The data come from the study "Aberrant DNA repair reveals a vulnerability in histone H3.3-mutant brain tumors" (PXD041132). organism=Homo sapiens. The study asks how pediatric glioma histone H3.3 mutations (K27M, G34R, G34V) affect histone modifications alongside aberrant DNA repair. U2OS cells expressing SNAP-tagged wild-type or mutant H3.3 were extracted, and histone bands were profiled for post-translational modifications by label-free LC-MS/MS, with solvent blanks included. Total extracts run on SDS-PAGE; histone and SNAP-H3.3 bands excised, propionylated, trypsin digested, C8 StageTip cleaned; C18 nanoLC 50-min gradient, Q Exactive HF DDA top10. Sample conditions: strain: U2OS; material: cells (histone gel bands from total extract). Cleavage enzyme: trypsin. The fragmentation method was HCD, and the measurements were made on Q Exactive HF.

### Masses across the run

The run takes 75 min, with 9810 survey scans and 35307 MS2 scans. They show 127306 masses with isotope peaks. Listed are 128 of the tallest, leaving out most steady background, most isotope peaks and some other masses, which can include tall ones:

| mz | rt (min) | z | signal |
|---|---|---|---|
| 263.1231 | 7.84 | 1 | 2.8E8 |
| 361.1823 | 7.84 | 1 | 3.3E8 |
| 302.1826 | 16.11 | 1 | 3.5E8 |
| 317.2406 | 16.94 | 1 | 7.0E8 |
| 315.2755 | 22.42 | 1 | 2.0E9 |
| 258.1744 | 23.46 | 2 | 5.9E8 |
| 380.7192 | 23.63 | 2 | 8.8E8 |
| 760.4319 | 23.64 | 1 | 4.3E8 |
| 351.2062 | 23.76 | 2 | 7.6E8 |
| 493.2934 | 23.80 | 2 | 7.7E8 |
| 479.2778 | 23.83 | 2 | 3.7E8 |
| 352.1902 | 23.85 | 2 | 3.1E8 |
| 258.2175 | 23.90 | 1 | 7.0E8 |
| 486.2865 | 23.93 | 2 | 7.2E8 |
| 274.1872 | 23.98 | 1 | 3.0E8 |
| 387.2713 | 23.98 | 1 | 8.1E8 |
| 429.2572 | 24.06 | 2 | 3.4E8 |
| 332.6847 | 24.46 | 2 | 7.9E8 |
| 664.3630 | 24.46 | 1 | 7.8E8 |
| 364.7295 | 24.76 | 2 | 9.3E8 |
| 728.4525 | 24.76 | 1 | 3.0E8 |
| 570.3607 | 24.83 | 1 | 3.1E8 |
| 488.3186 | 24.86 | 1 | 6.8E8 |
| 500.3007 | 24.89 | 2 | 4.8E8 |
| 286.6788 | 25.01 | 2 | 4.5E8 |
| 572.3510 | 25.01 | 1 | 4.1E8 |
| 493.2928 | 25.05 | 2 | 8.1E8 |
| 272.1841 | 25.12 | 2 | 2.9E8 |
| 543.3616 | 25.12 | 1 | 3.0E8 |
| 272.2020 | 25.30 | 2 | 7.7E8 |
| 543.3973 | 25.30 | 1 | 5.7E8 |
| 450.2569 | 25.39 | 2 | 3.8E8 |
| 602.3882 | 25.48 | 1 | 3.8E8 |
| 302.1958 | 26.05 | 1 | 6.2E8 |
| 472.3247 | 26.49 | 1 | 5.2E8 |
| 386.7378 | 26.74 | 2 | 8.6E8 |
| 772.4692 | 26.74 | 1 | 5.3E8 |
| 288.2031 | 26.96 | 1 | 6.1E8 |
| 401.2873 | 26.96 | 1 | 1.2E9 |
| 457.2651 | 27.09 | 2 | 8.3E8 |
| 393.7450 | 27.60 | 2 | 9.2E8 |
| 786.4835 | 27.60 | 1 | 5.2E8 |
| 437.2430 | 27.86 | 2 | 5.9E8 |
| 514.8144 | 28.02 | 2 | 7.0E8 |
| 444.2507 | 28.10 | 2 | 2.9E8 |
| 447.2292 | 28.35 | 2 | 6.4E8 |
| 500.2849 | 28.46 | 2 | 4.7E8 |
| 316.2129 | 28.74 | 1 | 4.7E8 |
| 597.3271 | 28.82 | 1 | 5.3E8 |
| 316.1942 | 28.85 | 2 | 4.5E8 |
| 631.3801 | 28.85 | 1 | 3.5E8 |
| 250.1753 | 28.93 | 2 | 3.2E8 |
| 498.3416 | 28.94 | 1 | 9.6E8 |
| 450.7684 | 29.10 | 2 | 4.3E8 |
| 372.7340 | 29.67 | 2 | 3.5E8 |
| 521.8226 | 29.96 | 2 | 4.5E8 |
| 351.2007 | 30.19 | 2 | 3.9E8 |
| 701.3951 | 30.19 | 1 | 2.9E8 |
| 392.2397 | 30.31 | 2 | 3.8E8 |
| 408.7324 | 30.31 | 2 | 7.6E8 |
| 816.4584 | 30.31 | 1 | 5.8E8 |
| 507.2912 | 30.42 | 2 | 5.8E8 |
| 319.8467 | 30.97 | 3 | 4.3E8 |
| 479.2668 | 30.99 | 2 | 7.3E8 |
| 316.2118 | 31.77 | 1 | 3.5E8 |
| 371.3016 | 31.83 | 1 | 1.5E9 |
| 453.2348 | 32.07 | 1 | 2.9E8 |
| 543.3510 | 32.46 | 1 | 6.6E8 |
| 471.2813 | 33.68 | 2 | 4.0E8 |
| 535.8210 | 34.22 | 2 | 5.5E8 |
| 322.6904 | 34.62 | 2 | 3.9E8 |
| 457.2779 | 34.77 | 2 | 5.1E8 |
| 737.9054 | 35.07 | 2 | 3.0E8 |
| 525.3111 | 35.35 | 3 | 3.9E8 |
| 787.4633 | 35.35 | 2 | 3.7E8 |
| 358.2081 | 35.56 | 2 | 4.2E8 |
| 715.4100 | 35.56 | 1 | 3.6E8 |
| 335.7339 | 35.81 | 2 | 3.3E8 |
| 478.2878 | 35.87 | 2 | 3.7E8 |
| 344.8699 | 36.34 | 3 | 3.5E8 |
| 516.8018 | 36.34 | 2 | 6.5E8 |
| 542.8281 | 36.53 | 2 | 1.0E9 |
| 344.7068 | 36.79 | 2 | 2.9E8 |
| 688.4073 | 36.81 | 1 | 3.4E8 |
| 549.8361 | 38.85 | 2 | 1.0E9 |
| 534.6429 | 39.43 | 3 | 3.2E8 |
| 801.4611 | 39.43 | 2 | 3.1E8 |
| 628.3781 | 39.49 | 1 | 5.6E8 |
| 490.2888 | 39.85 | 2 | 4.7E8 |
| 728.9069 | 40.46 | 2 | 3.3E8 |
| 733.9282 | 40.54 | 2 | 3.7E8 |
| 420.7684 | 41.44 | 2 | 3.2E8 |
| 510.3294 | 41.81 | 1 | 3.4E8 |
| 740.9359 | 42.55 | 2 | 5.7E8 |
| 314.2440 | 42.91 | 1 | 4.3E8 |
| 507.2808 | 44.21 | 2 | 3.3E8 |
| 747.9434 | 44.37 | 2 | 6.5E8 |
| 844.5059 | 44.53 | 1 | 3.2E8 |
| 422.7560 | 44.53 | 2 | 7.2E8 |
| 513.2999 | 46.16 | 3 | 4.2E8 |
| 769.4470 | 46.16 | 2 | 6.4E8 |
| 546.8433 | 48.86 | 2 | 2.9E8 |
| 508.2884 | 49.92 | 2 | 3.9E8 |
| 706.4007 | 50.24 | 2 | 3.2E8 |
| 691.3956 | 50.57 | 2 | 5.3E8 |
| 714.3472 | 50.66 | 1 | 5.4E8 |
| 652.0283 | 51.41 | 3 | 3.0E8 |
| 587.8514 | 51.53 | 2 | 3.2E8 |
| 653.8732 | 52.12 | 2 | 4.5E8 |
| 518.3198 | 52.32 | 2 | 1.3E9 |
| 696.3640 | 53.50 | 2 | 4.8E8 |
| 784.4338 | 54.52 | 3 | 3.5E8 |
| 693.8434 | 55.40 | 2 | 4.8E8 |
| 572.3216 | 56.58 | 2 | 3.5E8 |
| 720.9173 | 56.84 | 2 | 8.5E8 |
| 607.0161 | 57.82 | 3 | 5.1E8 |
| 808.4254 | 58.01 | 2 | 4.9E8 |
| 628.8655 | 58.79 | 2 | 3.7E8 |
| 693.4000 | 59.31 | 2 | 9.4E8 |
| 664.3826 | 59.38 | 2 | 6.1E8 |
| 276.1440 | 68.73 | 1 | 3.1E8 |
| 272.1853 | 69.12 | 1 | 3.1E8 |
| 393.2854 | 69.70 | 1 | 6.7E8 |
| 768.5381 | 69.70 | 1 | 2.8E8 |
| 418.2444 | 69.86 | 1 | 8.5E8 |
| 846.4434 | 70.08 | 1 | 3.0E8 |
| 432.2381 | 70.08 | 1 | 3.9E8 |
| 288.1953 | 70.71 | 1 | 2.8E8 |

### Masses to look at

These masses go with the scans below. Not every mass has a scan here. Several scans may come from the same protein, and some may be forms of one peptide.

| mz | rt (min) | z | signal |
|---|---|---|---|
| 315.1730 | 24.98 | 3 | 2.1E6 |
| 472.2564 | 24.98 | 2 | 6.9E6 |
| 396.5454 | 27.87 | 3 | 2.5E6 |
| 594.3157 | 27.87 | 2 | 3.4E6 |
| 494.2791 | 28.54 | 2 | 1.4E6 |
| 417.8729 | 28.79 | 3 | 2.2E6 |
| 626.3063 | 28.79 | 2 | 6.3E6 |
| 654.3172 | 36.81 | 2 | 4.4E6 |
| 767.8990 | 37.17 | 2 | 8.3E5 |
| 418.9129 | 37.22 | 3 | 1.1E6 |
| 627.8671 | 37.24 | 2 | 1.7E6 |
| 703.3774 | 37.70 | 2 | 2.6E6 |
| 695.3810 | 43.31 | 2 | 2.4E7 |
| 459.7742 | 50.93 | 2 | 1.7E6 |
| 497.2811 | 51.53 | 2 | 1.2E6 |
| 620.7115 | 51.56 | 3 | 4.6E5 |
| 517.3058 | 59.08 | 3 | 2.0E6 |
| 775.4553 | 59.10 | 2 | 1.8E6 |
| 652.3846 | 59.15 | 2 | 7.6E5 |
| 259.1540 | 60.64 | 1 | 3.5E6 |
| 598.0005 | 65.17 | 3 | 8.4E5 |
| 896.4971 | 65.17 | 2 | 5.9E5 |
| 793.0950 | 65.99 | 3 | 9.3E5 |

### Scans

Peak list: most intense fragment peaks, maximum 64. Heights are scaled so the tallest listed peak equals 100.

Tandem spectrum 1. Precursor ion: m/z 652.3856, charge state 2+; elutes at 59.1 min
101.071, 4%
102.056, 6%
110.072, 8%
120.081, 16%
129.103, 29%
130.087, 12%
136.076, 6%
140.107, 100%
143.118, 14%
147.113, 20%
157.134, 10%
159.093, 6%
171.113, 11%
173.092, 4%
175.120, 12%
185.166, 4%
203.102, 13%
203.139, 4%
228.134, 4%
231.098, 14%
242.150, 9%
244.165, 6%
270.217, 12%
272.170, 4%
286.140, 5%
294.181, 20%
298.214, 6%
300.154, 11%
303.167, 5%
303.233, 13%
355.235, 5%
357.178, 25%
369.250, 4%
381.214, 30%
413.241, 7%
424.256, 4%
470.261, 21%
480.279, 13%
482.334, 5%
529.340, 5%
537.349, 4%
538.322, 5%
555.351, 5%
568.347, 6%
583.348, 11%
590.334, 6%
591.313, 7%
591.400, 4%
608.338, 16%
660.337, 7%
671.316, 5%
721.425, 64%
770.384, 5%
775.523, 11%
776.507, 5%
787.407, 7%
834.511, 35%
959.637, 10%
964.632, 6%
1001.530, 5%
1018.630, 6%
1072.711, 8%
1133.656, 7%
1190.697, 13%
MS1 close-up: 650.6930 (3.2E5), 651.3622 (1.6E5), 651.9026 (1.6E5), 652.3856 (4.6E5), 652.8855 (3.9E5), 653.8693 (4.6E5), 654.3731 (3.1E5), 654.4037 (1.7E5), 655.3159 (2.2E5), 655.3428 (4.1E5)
Annotated peaks:
ion	m/z
y(1)	147.113
y(2)	294.181
y(3)	381.214
y(4)	480.279
y(5)	608.338
y(6)	721.425
y(7)	834.511
y(8)	1018.630
y(9)	1133.656
b(2)	171.113
b(3)	286.140
b(4)	470.261
b(5)	583.348
y(1)-H2O	129.103
y(1)-NH3	130.087
y(5)-H2O	590.334
y(5)-NH3	591.313
a(2)	143.118
a(5)	555.351
int. QV	228.134
int. LQ	242.150
int. K[Propionyl]I-CO	270.217
int. K[Propionyl]I	298.214
int. DK[Propionyl]	300.154
int. ILQ	355.235
int. GDK[Propionyl]	357.178
int. DK[Propionyl]I	413.241
Q immonium	101.071
F immonium	120.081
Peptide: LGDK[Propionyl]ILQVSFK
Conf.: probable, 90%
Close rivals: -
Protein: ELAV-like protein 1 (ELAVL1, Q15717)

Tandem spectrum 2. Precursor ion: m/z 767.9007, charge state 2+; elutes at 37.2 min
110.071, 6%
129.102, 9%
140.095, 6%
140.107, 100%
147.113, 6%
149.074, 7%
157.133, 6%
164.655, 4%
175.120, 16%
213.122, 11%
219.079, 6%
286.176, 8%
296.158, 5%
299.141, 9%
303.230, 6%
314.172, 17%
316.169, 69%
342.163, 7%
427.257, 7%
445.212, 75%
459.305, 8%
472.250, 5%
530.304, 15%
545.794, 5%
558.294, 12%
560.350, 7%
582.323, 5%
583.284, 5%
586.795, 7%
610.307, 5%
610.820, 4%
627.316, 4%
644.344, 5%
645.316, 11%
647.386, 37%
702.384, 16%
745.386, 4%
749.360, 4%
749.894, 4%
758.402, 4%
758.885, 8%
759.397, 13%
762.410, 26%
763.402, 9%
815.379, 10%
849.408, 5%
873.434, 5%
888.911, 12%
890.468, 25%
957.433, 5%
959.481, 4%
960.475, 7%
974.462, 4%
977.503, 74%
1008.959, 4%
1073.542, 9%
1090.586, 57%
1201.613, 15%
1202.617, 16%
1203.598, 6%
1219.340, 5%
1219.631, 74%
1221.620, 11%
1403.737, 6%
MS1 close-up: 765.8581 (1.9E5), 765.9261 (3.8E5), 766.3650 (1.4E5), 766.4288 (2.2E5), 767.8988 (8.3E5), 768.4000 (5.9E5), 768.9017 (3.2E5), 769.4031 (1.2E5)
Annotated peaks:
ion	m/z
y(1)	147.113
y(4)	459.305
y(5)	560.350
y(6)	647.386
y(7)	762.410
y(8)	890.468
y(9)	977.503
y(10)	1090.586
y(10)^2	545.794
y(11)	1219.631
y(12)	1403.737
y(12)^2	702.384
b(2)	316.169
b(3)	445.212
b(4)	558.294
y(1)-H2O	129.102
y(7)-NH3	745.386
y(8)-NH3	873.434
y(9)-H2O	959.481
y(9)-NH3	960.475
y(11)-H2O	1201.613
y(11)-NH3	1202.617
b(2)-NH3	299.141
b(5)-H2O	627.316
b(8)-H2O	957.433
a(4)	530.304
prec-H2O^2	758.885
int. K[Propionyl]E-CO	286.176
int. K[Propionyl]E-H2O	296.158
int. K[Propionyl]E	314.172
int. K[Propionyl]EL	427.257
Peptide: MK[Propionyl]ELSQDSTGRVK
Conf.: probable, 90%
Close rivals: -
Protein: Spermine synthase (SMS, P52788)

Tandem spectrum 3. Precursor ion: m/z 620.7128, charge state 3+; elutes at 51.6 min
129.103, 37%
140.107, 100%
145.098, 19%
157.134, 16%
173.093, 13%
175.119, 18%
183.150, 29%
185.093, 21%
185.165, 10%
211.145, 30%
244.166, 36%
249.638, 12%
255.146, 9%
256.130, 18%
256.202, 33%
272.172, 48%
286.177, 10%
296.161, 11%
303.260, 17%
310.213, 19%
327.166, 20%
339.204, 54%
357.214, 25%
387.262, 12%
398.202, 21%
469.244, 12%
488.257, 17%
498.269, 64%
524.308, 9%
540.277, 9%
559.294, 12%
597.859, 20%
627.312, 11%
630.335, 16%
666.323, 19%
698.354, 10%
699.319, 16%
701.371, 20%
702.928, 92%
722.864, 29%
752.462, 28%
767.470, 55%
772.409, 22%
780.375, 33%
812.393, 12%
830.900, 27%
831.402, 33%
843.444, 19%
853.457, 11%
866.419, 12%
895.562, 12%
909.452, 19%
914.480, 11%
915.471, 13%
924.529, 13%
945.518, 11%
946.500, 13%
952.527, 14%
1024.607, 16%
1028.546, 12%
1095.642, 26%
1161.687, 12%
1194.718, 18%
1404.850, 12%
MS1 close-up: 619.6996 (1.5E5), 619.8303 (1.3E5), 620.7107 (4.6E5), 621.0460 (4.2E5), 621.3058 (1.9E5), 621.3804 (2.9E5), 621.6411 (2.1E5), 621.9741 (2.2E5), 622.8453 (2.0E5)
Annotated peaks:
ion	m/z
y(2)	244.166
y(6)	767.470
y(7)	895.562
y(8)	1024.607
y(9)	1095.642
y(10)	1194.718
y(10)^2	597.859
y(12)	1404.850
y(12)^2	702.928
y(13)^2	752.462
b(2)	173.093
b(3)	357.214
y(1)-H2O	129.103
b(3)-H2O	339.204
a(2)	145.098
int. VPL	310.213
int. PLK[Propionyl]E	524.308
Peptide: ATK[Propionyl]VPLVAEKPLK[Propionyl]EPK
Conf.: probable, 90%
Close rivals: -
Protein: Glycine--tRNA ligase (GARS1, P41250)

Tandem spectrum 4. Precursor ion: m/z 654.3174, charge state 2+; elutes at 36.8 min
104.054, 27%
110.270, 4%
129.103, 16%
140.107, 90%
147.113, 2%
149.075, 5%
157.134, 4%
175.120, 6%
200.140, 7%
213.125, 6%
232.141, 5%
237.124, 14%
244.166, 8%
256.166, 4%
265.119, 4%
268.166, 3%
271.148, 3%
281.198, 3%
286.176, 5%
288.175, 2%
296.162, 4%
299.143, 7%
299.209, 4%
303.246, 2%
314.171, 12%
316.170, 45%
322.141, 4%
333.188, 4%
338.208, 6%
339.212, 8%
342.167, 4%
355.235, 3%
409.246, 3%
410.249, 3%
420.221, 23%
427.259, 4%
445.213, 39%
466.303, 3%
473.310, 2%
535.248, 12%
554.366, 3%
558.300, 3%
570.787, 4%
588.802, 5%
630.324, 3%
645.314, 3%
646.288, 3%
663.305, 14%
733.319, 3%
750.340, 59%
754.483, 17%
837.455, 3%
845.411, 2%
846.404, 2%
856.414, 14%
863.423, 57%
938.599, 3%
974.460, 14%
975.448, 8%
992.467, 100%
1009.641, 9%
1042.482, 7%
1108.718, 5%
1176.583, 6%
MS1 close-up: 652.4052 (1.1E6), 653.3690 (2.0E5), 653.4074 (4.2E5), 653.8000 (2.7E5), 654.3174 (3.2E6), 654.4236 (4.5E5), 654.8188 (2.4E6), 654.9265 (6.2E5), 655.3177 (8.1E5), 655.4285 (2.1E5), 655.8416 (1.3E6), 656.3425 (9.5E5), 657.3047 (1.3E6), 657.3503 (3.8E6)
Relative to scan 2, the neutral mass is about 227.17 Da lighter. Recurring here: that scan's b(2), b(3) and b(4). Shifted by that mass: scan 2's y(4) to 232.141 (y(2) here), y(5) to 333.188 (y(3) here), y(6) to 420.221 (y(4) here), y(7) to 535.248 (y(5) here), y(8) to 663.305 (y(6) here).
Annotated peaks:
ion	m/z
y(1)	175.120
y(2)	232.141
y(3)	333.188
y(4)	420.221
y(5)	535.248
y(6)	663.305
y(7)	750.340
y(8)	863.423
y(9)	992.467
y(10)	1176.583
y(10)^2	588.802
b(2)	316.170
b(3)	445.213
b(4)	558.300
b(8)	975.448
y(7)-NH3	733.319
y(8)-H2O	845.411
y(8)-NH3	846.404
y(9)-H2O	974.460
b(2)-NH3	299.143
a(2)	288.175
prec-H2O^2	645.314
int. K[Propionyl]E-CO	286.176
int. K[Propionyl]E-H2O	296.162
int. K[Propionyl]E	314.171
int. K[Propionyl]EL-H2O	409.246
int. K[Propionyl]EL	427.259
M immonium	104.054
Peptide: MK[Propionyl]ELSQDSTGR
Conf.: probable, 90%
Close rivals: -
Protein: Spermine synthase (SMS, P52788)

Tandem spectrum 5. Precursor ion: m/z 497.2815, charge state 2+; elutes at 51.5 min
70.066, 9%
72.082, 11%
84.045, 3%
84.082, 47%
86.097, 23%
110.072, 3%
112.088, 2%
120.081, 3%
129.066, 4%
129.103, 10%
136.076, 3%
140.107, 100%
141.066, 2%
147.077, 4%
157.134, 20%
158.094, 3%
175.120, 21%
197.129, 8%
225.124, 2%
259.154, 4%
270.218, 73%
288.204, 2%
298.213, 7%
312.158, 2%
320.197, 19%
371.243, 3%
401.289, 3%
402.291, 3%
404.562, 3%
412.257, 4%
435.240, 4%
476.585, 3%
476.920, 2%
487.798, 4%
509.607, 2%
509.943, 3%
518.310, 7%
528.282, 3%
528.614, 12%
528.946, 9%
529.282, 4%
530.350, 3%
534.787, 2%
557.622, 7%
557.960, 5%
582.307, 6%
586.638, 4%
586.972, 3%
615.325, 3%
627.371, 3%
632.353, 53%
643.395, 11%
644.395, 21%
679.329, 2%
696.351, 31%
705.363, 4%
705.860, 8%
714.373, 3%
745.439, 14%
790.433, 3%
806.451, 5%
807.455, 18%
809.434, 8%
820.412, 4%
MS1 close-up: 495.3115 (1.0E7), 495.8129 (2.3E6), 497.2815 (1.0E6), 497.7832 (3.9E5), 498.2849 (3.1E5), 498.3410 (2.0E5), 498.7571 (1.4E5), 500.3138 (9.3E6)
Annotated peaks:
ion	m/z
y(1)	175.120
y(3)	435.240
y(4)	582.307
y(5)	696.351
y(6)	809.434
b(2)	298.213
b(3)	412.257
y(1)-NH3	158.094
y(3)-CH4SO	371.243
y(4)-CH4SO	518.310
y(5)-CH4SO	632.353
y(5)-NH3	679.329
y(6)-CH4SO	745.439
a(1)	157.134
a(2)	270.218
L/I immonium	86.097
R-NH3 immonium	112.088
F immonium	120.081
Peptide: K[Propionyl]INFLM[Oxidation]R
Conf.: probable, 90%
Close rivals: -
Protein: Small ribosomal subunit protein bS21m (MRPS21, P82921)

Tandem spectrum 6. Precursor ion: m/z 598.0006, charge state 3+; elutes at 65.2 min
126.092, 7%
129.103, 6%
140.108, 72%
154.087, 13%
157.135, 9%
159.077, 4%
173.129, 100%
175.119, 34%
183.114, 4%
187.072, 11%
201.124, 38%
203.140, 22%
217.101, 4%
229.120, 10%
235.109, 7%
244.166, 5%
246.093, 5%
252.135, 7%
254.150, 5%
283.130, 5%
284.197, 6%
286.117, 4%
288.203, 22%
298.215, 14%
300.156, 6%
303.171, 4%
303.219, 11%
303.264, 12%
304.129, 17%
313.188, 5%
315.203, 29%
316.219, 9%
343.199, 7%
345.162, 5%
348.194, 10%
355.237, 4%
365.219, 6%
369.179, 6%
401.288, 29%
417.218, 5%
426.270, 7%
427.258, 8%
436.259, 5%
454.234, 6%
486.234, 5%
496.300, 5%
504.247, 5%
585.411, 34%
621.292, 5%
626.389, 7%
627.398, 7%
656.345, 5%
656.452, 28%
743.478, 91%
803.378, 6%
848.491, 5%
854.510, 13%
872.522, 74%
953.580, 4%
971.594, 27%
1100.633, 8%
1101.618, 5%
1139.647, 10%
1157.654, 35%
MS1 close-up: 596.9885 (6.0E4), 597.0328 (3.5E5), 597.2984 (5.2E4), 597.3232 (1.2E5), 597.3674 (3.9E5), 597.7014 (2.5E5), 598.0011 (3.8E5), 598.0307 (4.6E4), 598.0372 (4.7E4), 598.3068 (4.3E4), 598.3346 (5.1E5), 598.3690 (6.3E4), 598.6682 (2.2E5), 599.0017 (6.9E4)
Annotated peaks:
ion	m/z
y(1)	175.119
y(2)	288.203
y(3)	401.288
y(4)	585.411
y(5)	656.452
y(6)	743.478
y(7)	872.522
y(8)	971.594
y(9)	1100.633
y(10)	1157.654
b(2)	201.124
b(3)	348.194
y(7)-H2O	854.510
y(8)-H2O	953.580
y(10)-H2O	1139.647
b(2)-H2O	183.114
b(4)-H2O	417.218
b(5)-H2O	504.247
a(2)	173.129
int. SA	159.077
int. GE	187.072
int. EV	229.120
int. FS	235.109
int. K[Propionyl]L	298.215
int. IGE	300.156
int. SAK[Propionyl]	343.199
Peptide: SLFSSIGEVESAK[Propionyl]LIR
Conf.: probable, 90%
Close rivals: -
Protein: ELAV-like protein 1 (ELAVL1, Q15717)

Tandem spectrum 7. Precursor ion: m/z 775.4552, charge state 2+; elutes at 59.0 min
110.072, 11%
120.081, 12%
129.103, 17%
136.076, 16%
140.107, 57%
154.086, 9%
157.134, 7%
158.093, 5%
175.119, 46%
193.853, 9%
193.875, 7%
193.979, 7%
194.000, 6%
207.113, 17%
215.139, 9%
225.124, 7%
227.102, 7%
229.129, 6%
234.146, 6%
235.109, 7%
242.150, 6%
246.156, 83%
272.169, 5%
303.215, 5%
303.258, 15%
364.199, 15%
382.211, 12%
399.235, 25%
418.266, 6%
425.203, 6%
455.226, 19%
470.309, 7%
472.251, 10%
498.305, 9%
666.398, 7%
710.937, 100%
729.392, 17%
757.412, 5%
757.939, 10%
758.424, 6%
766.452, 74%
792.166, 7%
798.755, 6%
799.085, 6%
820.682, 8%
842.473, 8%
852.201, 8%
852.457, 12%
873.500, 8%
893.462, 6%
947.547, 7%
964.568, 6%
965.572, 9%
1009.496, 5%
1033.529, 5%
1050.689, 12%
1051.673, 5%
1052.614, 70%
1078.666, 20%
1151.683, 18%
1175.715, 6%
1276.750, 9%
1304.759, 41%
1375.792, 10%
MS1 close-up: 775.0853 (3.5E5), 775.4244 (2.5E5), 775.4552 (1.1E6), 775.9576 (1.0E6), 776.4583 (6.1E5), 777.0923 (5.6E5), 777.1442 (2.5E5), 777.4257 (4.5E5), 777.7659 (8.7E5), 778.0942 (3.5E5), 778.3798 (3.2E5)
Annotated peaks:
ion	m/z
y(1)	175.119
y(2)	246.156
y(4)	472.251
y(7)	729.392
y(8)	842.473
y(10)	1052.614
y(11)	1151.683
y(13)^2	710.937
b(3)	399.235
b(4)	498.305
b(9)	965.572
b(10)	1078.666
b(11)	1175.715
b(12)	1304.759
b(13)	1375.792
y(1)-NH3	158.093
y(2)-NH3	229.129
y(4)-NH3	455.226
b(2)-H2O	225.124
b(3)-NH3	382.211
a(2)	215.139
a(4)	470.309
prec-H2O^2	766.452
int. PE	227.102
Peptide: ELRVPLIGSLPEAR
Conf.: secure, 99%
Close rivals: -
Protein: Glutaminyl-peptide cyclotransferase-like protein (QPCTL, Q9NXS2)

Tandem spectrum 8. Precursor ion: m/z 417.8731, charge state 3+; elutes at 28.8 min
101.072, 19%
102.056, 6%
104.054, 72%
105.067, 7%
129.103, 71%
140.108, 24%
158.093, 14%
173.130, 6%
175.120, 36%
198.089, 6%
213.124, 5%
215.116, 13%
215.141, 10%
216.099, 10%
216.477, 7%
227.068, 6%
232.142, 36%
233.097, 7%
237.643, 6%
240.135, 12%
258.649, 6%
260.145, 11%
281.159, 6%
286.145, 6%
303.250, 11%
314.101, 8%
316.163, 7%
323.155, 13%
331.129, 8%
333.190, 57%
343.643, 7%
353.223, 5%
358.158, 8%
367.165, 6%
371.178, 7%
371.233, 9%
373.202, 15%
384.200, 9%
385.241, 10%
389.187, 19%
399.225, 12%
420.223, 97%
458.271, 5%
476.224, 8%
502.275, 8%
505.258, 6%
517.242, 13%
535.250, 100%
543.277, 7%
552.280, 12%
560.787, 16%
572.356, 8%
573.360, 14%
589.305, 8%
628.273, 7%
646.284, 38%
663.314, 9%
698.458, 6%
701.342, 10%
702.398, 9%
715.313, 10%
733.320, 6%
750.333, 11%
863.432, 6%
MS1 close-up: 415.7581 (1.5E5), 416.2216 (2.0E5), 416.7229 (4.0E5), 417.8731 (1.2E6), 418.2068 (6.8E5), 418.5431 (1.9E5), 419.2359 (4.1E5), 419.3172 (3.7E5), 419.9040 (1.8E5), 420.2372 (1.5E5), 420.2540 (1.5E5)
Against scan 4, this peptide measures about 56.02 Da lighter. The peaks in common include scan 4's y(1), y(2), y(3), y(4), y(5), y(6) and y(8). Shifted by that mass, divided by the ion's charge: scan 4's b(2) to 260.145, b(3) to 389.187, b(4) to 502.275, y(10)^2 to 560.787.
Annotated peaks:
ion	m/z
y(1)	175.120
y(2)	232.142
y(3)	333.190
y(4)	420.223
y(5)	535.250
y(6)	663.314
y(8)	863.432
y(10)^2	560.787
b(2)	260.145
b(3)	389.187
b(4)	502.275
b(5)	589.305
y(1)-NH3	158.093
y(2)-NH3	215.116
y(3)-NH3	316.163
y(5)-H2O	517.242
y(6)-NH3	646.284
y(6)-H2O^2	323.155
y(7)-NH3	733.320
y(7)-NH3^2	367.165
b(3)-H2O	371.178
int. SQ-H2O	198.089
int. SQ	216.099
int. SQD	331.129
int. KEL-H2O	353.223
int. KEL	371.233
Q immonium	101.072
E immonium	102.056
M immonium	104.054
Peptide: MKELSQDSTGR
Conf.: secure, 99%
Close rivals: -
Protein: Spermine synthase (SMS, P52788)

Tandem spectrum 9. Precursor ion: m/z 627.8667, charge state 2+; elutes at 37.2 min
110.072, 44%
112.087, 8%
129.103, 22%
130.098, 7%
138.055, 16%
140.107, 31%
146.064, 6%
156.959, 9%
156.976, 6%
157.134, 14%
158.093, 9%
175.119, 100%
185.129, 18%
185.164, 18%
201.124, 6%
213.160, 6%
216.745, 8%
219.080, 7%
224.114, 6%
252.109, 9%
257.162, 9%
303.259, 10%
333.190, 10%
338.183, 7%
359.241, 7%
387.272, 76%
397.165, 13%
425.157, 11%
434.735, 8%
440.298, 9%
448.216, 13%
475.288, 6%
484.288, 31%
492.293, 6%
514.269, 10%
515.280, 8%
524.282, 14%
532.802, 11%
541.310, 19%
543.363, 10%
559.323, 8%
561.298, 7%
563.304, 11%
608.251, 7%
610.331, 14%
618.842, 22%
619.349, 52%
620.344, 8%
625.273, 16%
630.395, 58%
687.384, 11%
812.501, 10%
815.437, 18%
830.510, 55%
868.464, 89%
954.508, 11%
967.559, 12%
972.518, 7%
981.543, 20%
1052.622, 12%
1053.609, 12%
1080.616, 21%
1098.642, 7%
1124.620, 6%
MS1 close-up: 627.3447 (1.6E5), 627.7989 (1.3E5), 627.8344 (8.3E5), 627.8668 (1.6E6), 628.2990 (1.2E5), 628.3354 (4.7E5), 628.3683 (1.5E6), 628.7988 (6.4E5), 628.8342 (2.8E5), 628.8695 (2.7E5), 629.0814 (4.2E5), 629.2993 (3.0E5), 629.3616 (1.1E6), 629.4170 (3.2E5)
Annotated peaks:
ion	m/z
y(1)	175.119
y(3)	387.272
y(5)	559.323
y(6)	687.384
y(7)	815.437
b(2)	185.129
b(4)	440.298
b(8)	868.464
b(8)^2	434.735
b(9)	981.543
b(10)	1080.616
y(1)-NH3	158.093
y(2)-NH3	257.162
y(4)-H2O	484.288
y(5)-H2O	541.310
y(8)-NH3	954.508
y(10)-NH3	1124.620
a(2)	157.134
a(10)	1052.622
prec-NH3^2	619.349
int. LV-CO	185.164
int. LV	213.160
R-NH3 immonium	112.087
Peptide: LAVRQQGDLVR
Conf.: secure, 99%
Close rivals: -
Protein: Glycine--tRNA ligase (GARS1, P41250)

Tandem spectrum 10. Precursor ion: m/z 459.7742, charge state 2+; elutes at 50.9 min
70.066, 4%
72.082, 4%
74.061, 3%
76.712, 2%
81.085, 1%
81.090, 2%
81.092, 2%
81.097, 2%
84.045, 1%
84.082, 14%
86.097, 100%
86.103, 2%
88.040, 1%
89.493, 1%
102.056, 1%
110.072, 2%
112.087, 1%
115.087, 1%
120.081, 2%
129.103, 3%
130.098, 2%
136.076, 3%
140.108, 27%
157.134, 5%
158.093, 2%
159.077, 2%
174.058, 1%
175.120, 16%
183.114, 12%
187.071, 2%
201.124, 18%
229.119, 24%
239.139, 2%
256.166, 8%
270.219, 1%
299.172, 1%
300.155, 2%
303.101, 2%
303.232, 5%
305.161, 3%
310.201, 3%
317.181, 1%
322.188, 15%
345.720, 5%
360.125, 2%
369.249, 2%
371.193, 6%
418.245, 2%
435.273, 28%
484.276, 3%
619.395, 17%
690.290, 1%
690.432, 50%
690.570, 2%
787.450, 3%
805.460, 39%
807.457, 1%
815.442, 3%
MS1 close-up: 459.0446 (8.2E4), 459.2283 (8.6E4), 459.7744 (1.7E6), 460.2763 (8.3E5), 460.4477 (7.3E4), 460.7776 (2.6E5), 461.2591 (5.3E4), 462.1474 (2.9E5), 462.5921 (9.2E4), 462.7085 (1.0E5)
Annotated peaks:
ion	m/z
y(1)	175.120
y(2)	322.188
y(3)	435.273
y(4)	619.395
y(4)^2	310.201
y(5)	690.432
y(5)^2	345.720
y(6)	805.460
b(2)	229.119
b(3)	300.155
b(4)	484.276
y(1)-NH3	158.093
y(2)-NH3	305.161
y(3)-NH3	418.245
y(6)-H2O	787.450
a(2)	201.124
int. DA-CO	159.077
int. DA	187.071
int. AK[Propionyl]	256.166
int. AK[Propionyl]I	369.249
int. DAK[Propionyl]	371.193
L/I immonium	86.097
D immonium	88.040
R-NH3 immonium	112.087
F immonium	120.081
Peptide: LDAK[Propionyl]IFR
Conf.: probable, 90%
Close rivals: -
Protein: DNA dC->dU-editing enzyme APOBEC-3F (APOBEC3F, Q8IUX4) (or a close relative)

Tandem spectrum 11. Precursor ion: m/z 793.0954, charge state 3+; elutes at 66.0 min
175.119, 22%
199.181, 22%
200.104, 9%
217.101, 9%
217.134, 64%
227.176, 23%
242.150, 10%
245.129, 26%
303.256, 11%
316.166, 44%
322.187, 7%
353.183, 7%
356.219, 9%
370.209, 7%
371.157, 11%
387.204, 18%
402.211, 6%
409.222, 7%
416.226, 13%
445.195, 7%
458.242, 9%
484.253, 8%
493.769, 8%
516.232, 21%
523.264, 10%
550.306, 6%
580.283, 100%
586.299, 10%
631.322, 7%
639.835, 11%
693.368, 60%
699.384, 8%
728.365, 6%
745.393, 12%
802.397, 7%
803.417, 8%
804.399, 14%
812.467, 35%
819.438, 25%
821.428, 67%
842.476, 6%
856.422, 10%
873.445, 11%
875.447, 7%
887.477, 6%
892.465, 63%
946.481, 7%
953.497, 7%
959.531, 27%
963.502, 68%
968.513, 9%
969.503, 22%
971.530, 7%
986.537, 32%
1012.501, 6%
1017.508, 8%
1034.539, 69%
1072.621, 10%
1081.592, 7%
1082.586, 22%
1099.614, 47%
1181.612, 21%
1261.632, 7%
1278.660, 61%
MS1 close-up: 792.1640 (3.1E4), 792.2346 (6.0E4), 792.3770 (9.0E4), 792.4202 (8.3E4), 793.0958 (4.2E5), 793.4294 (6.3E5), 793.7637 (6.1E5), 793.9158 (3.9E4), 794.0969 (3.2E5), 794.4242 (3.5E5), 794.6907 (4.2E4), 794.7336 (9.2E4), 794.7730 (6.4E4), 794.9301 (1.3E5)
Annotated peaks:
ion	m/z
y(1)	175.119
y(2)	322.187
y(3)	409.222
y(4)	523.264
y(5)	580.283
y(6)	693.368
y(7)	821.428
y(8)	892.465
y(9)	963.502
y(10)	1034.539
y(11)	1181.612
y(12)	1278.660
y(12)^2	639.835
b(2)	227.176
b(3)	356.219
b(6)	745.393
b(8)	986.537
b(8)^2	493.769
b(9)	1099.614
b(9)^2	550.306
y(7)-H2O	803.417
y(7)-NH3	804.399
y(7)-H2O^2	402.211
y(8)-NH3	875.447
y(9)-NH3	946.481
y(10)-NH3	1017.508
y(12)-NH3	1261.632
y(12)-NH3^2	631.322
b(6)-NH3	728.365
b(8)-H2O	968.513
b(8)-NH3	969.503
b(9)-NH3	1082.586
b(12)-NH3^2	699.384
a(2)	199.181
int. AQ	200.104
int. PF-CO	217.134
int. GK[Propionyl]	242.150
int. PF	245.129
int. PFA	316.166
int. QGK[Propionyl]	370.209
int. PFAA	387.204
int. PFAAA	458.242
int. NQGK[Propionyl]	484.253
int. PFAAAQ	586.299
Peptide: LLEFNQGK[Propionyl]LPFAAAQIGNSFR
Conf.: probable, 90%
Close rivals: -
Protein: Glycine--tRNA ligase (GARS1, P41250)

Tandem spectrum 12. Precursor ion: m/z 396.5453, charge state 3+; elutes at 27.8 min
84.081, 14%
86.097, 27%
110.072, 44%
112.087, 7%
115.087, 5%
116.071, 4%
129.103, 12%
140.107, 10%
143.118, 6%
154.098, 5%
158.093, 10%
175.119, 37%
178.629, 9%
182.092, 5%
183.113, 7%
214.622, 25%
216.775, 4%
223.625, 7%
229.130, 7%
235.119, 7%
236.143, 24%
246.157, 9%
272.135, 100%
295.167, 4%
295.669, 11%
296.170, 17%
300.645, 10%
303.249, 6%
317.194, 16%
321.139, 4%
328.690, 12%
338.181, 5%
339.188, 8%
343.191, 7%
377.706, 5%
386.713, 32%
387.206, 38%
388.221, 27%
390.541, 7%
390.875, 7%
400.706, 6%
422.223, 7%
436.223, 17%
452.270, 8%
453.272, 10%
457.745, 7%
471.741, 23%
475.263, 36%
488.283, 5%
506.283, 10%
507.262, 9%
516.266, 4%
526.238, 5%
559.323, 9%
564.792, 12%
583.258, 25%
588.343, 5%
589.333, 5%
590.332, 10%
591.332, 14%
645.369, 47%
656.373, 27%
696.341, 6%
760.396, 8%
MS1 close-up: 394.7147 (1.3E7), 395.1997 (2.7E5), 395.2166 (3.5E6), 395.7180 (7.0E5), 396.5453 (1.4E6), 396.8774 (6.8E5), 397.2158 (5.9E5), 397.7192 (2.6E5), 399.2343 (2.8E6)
Annotated peaks:
ion	m/z
y(1)	175.119
y(2)	246.157
y(3)	317.194
y(5)	475.263
y(6)	588.343
y(7)	645.369
y(8)	760.396
y(10)^2	516.266
b(3)^2	214.622
b(4)^2	272.135
b(5)^2	300.645
b(7)^2	400.706
b(8)^2	436.223
b(9)^2	471.741
b(10)^2	507.262
y(1)-NH3	158.093
y(2)-NH3	229.130
b(4)-NH3	526.238
b(5)-NH3	583.258
b(6)-NH3	696.341
prec-H2O^3	390.541
prec-NH3^3	390.875
L/I immonium	86.097
R-NH3 immonium	112.087
Peptide: RRDDGLSAAAR
Conf.: secure, 99%
Close rivals: -
Protein: Small EDRK-rich factor 2 (SERF2, P84101)

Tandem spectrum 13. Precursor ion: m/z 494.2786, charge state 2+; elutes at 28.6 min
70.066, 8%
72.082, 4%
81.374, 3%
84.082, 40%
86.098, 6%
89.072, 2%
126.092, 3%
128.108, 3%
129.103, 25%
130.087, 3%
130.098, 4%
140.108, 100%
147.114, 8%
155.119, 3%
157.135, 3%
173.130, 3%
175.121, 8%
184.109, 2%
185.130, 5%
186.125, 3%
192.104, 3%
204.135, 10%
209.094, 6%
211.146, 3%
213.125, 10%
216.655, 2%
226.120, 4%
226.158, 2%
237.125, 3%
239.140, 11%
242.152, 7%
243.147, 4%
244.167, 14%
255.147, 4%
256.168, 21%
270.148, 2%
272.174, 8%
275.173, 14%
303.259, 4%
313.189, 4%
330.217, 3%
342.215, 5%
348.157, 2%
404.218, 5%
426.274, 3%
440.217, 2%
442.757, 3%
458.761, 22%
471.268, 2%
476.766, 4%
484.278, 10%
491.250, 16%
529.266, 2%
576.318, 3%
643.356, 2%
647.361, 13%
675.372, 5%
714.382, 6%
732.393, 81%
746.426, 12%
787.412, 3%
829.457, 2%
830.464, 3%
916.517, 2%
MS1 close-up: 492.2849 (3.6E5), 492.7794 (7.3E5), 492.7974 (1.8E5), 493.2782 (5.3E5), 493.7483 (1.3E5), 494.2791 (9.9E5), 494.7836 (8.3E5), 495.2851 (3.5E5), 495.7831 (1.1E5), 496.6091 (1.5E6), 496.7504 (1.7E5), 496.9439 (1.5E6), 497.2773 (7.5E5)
Annotated peaks:
ion	m/z
y(1)	147.114
y(2)	204.135
y(3)	275.173
y(4)	404.218
y(5)	491.250
y(6)	675.372
y(7)	732.393
y(8)	916.517
y(8)^2	458.761
b(2)	256.168
b(3)	313.189
y(1)-H2O	129.103
y(1)-NH3	130.087
y(2)-H2O	186.125
y(5)-H2O^2	237.125
y(7)-H2O	714.382
b(2)-NH3	239.140
int. K[Propionyl]GK[Propionyl]	426.274
K-NH3 immonium	84.082
Peptide: AK[Propionyl]GK[Propionyl]SEAGK
Conf.: probable, 90%
Close rivals: -
Protein: High mobility group protein B2 (HMGB2, P26583)

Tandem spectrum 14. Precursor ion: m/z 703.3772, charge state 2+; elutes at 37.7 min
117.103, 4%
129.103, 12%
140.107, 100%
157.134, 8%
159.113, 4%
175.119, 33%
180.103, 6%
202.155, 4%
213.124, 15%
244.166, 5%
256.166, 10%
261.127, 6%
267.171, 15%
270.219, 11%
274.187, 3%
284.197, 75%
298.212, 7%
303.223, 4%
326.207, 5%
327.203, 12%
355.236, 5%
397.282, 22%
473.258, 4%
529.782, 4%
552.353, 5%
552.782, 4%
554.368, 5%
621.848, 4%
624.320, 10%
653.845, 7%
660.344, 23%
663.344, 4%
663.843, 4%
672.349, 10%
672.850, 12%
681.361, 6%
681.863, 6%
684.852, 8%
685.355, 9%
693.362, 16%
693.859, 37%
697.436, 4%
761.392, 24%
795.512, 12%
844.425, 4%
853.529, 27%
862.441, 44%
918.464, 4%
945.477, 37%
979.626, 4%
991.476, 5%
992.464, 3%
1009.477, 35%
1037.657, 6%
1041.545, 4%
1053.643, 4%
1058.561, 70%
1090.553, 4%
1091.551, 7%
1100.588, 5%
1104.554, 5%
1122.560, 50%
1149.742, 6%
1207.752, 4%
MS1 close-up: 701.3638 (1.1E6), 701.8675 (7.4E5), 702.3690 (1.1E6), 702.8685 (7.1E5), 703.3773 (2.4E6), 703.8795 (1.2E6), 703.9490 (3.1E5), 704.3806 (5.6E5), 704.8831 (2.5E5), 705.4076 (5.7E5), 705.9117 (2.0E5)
Annotated peaks:
ion	m/z
y(1)	175.119
y(2)	274.187
y(6)	660.344
y(7)	761.392
y(8)	862.441
y(9)	1009.477
y(10)	1122.560
y(11)^2	653.845
b(2)	284.197
b(3)	397.282
y(8)-H2O	844.425
y(9)-CH4SO	945.477
y(10)-CH4SO	1058.561
y(10)-H2O	1104.554
y(10)-H2O^2	552.782
y(11)-CH4SO^2	621.848
b(2)-NH3	267.171
Peptide: VK[Propionyl]LM[Oxidation]TTGNNTVR
Conf.: probable, 90%
Close rivals: -
Protein: Ubiquitin-conjugating enzyme E2 Z (UBE2Z, Q9H832)

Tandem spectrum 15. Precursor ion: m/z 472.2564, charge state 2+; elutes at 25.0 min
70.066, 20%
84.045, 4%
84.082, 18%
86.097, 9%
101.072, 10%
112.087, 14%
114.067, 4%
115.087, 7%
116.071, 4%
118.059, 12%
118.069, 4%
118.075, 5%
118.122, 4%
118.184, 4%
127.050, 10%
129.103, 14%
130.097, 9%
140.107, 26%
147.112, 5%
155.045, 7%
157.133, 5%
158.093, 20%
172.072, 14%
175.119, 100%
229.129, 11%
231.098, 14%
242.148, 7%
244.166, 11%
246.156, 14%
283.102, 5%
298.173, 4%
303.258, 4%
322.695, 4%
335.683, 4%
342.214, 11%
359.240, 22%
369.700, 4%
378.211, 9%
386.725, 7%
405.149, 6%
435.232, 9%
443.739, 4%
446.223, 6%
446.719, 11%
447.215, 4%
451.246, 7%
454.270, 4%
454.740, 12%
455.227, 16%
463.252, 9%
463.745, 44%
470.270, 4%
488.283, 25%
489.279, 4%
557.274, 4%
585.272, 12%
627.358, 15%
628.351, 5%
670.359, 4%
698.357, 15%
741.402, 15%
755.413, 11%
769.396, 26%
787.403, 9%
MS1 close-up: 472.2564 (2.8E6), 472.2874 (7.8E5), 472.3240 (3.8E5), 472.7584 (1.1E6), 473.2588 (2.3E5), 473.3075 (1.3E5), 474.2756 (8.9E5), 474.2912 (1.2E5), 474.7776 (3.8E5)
Annotated peaks:
ion	m/z
y(1)	175.119
y(2)	246.156
y(3)	359.240
y(4)	488.283
y(5)^2	322.695
y(6)^2	386.725
b(2)	172.072
b(5)	585.272
b(6)	698.357
b(7)	769.396
y(1)-NH3	158.093
y(2)-NH3	229.129
y(3)-NH3	342.214
y(4)-H2O	470.270
y(5)-NH3	627.358
y(6)-NH3	755.413
y(6)-NH3^2	378.211
y(7)-NH3^2	435.232
b(2)-NH3	155.045
b(3)-NH3	283.102
a(6)	670.359
a(7)	741.402
prec-H2O^2	463.252
prec-NH3^2	463.745
E-H2O immonium	84.045
L/I immonium	86.097
Q immonium	101.072
R-NH3 immonium	112.087
Peptide: GNQRELAR
Conf.: secure, 99%
Close rivals: -
Protein: Small EDRK-rich factor 2 (SERF2, P84101) (or a close relative)

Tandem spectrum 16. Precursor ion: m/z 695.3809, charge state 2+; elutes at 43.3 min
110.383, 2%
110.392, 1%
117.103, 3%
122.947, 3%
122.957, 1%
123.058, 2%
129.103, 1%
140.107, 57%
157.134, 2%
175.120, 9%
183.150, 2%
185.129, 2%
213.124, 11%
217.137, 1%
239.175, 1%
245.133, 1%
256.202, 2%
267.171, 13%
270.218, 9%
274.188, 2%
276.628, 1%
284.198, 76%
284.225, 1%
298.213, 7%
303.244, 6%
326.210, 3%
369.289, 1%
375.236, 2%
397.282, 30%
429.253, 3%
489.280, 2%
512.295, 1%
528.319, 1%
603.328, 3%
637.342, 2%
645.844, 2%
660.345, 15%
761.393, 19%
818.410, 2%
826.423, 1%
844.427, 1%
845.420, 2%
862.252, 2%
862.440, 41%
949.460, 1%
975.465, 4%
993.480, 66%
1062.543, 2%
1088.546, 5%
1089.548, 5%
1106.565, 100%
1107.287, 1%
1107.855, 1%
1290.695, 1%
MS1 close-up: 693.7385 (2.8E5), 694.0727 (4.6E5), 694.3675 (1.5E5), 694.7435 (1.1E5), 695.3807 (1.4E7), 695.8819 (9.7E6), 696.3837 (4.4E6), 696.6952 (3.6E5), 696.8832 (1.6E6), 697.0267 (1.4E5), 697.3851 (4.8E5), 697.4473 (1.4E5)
Relative to scan 14, this peptide measures about 15.99 Da lighter. Recurring here: scan 14's b(2), b(3), y(1), y(2), y(6), y(7) and y(8). Shifted by that mass, divided by the ion's charge: that scan's y(9) to 993.480, y(10) to 1106.565, y(11)^2 to 645.844.
Annotated peaks:
ion	m/z
y(1)	175.120
y(2)	274.188
y(3)	375.236
y(4)	489.280
y(5)	603.328
y(6)	660.345
y(7)	761.393
y(8)	862.440
y(9)	993.480
y(10)	1106.565
y(11)	1290.695
y(11)^2	645.844
b(2)	284.198
b(3)	397.282
b(4)	528.319
y(8)-H2O	844.427
y(8)-NH3	845.420
y(9)-H2O	975.465
y(10)-H2O	1088.546
y(10)-NH3	1089.548
b(2)-NH3	267.171
a(2)	256.202
a(3)	369.289
int. LM-CO	217.137
int. LM	245.133
int. K[Propionyl]L-CO	270.218
int. K[Propionyl]L	298.213
int. K[Propionyl]LM	429.253
Peptide: VK[Propionyl]LMTTGNNTVR
Conf.: probable, 90%
Close rivals: -
Protein: Ubiquitin-conjugating enzyme E2 Z (UBE2Z, Q9H832)

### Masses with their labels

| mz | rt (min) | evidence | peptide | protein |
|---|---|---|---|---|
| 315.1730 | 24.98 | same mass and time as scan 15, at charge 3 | GNQRELAR | SERF2 (or a close relative) |
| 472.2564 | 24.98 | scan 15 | GNQRELAR | SERF2 (or a close relative) |
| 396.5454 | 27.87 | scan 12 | RRDDGLSAAAR | SERF2 |
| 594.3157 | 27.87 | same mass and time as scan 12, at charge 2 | RRDDGLSAAAR | SERF2 |
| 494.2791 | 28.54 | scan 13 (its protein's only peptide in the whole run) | AK[Propionyl]GK[Propionyl]SEAGK | HMGB2 (rests on one peptide) |
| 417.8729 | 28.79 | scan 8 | MKELSQDSTGR | SMS |
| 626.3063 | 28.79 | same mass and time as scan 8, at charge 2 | MKELSQDSTGR | SMS |
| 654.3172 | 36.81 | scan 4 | MK[Propionyl]ELSQDSTGR | SMS |
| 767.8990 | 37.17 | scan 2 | MK[Propionyl]ELSQDSTGRVK | SMS |
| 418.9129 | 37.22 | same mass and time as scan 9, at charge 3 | LAVRQQGDLVR | GARS1 |
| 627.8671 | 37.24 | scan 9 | LAVRQQGDLVR | GARS1 |
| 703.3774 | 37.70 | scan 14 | VK[Propionyl]LM[Oxidation]TTGNNTVR | UBE2Z |
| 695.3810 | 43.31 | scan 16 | VK[Propionyl]LMTTGNNTVR | UBE2Z |
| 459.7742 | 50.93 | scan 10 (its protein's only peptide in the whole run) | LDAK[Propionyl]IFR | APOBEC3F (or a close relative) (rests on one peptide) |
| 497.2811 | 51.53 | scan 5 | K[Propionyl]INFLM[Oxidation]R | MRPS21 |
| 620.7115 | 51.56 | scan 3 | ATK[Propionyl]VPLVAEKPLK[Propionyl]EPK | GARS1 |
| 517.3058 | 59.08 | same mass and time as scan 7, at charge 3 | ELRVPLIGSLPEAR | QPCTL |
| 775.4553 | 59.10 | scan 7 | ELRVPLIGSLPEAR | QPCTL |
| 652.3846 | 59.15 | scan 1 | LGDK[Propionyl]ILQVSFK | ELAVL1 |
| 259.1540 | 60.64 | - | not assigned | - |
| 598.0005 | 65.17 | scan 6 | SLFSSIGEVESAK[Propionyl]LIR | ELAVL1 |
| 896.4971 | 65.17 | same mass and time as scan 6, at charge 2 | SLFSSIGEVESAK[Propionyl]LIR | ELAVL1 |
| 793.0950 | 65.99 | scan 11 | LLEFNQGK[Propionyl]LPFAAAQIGNSFR | GARS1 |

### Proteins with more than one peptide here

- Scans 1 and 6: 2 peptides of ELAV-like protein 1 (ELAVL1, Q15717). These scans cover residues 38-53 and 310-320 of its 326 residues.
- Scans 2, 4 and 8: 2 peptides of Spermine synthase (SMS, P52788). These scans cover residues 97-109 of its 366 residues.
- Scans 3, 9 and 11: 3 peptides of Glycine--tRNA ligase (GARS1, P41250). These scans cover residues 69-79, 311-331 and 475-490 of its 739 residues.
- Scans 12 and 15: 2 peptides of Small EDRK-rich factor 2 (SERF2, P84101). These scans cover residues 4-11 and 26-36 of its 59 residues. 1 of the peptides could also come from a close relative.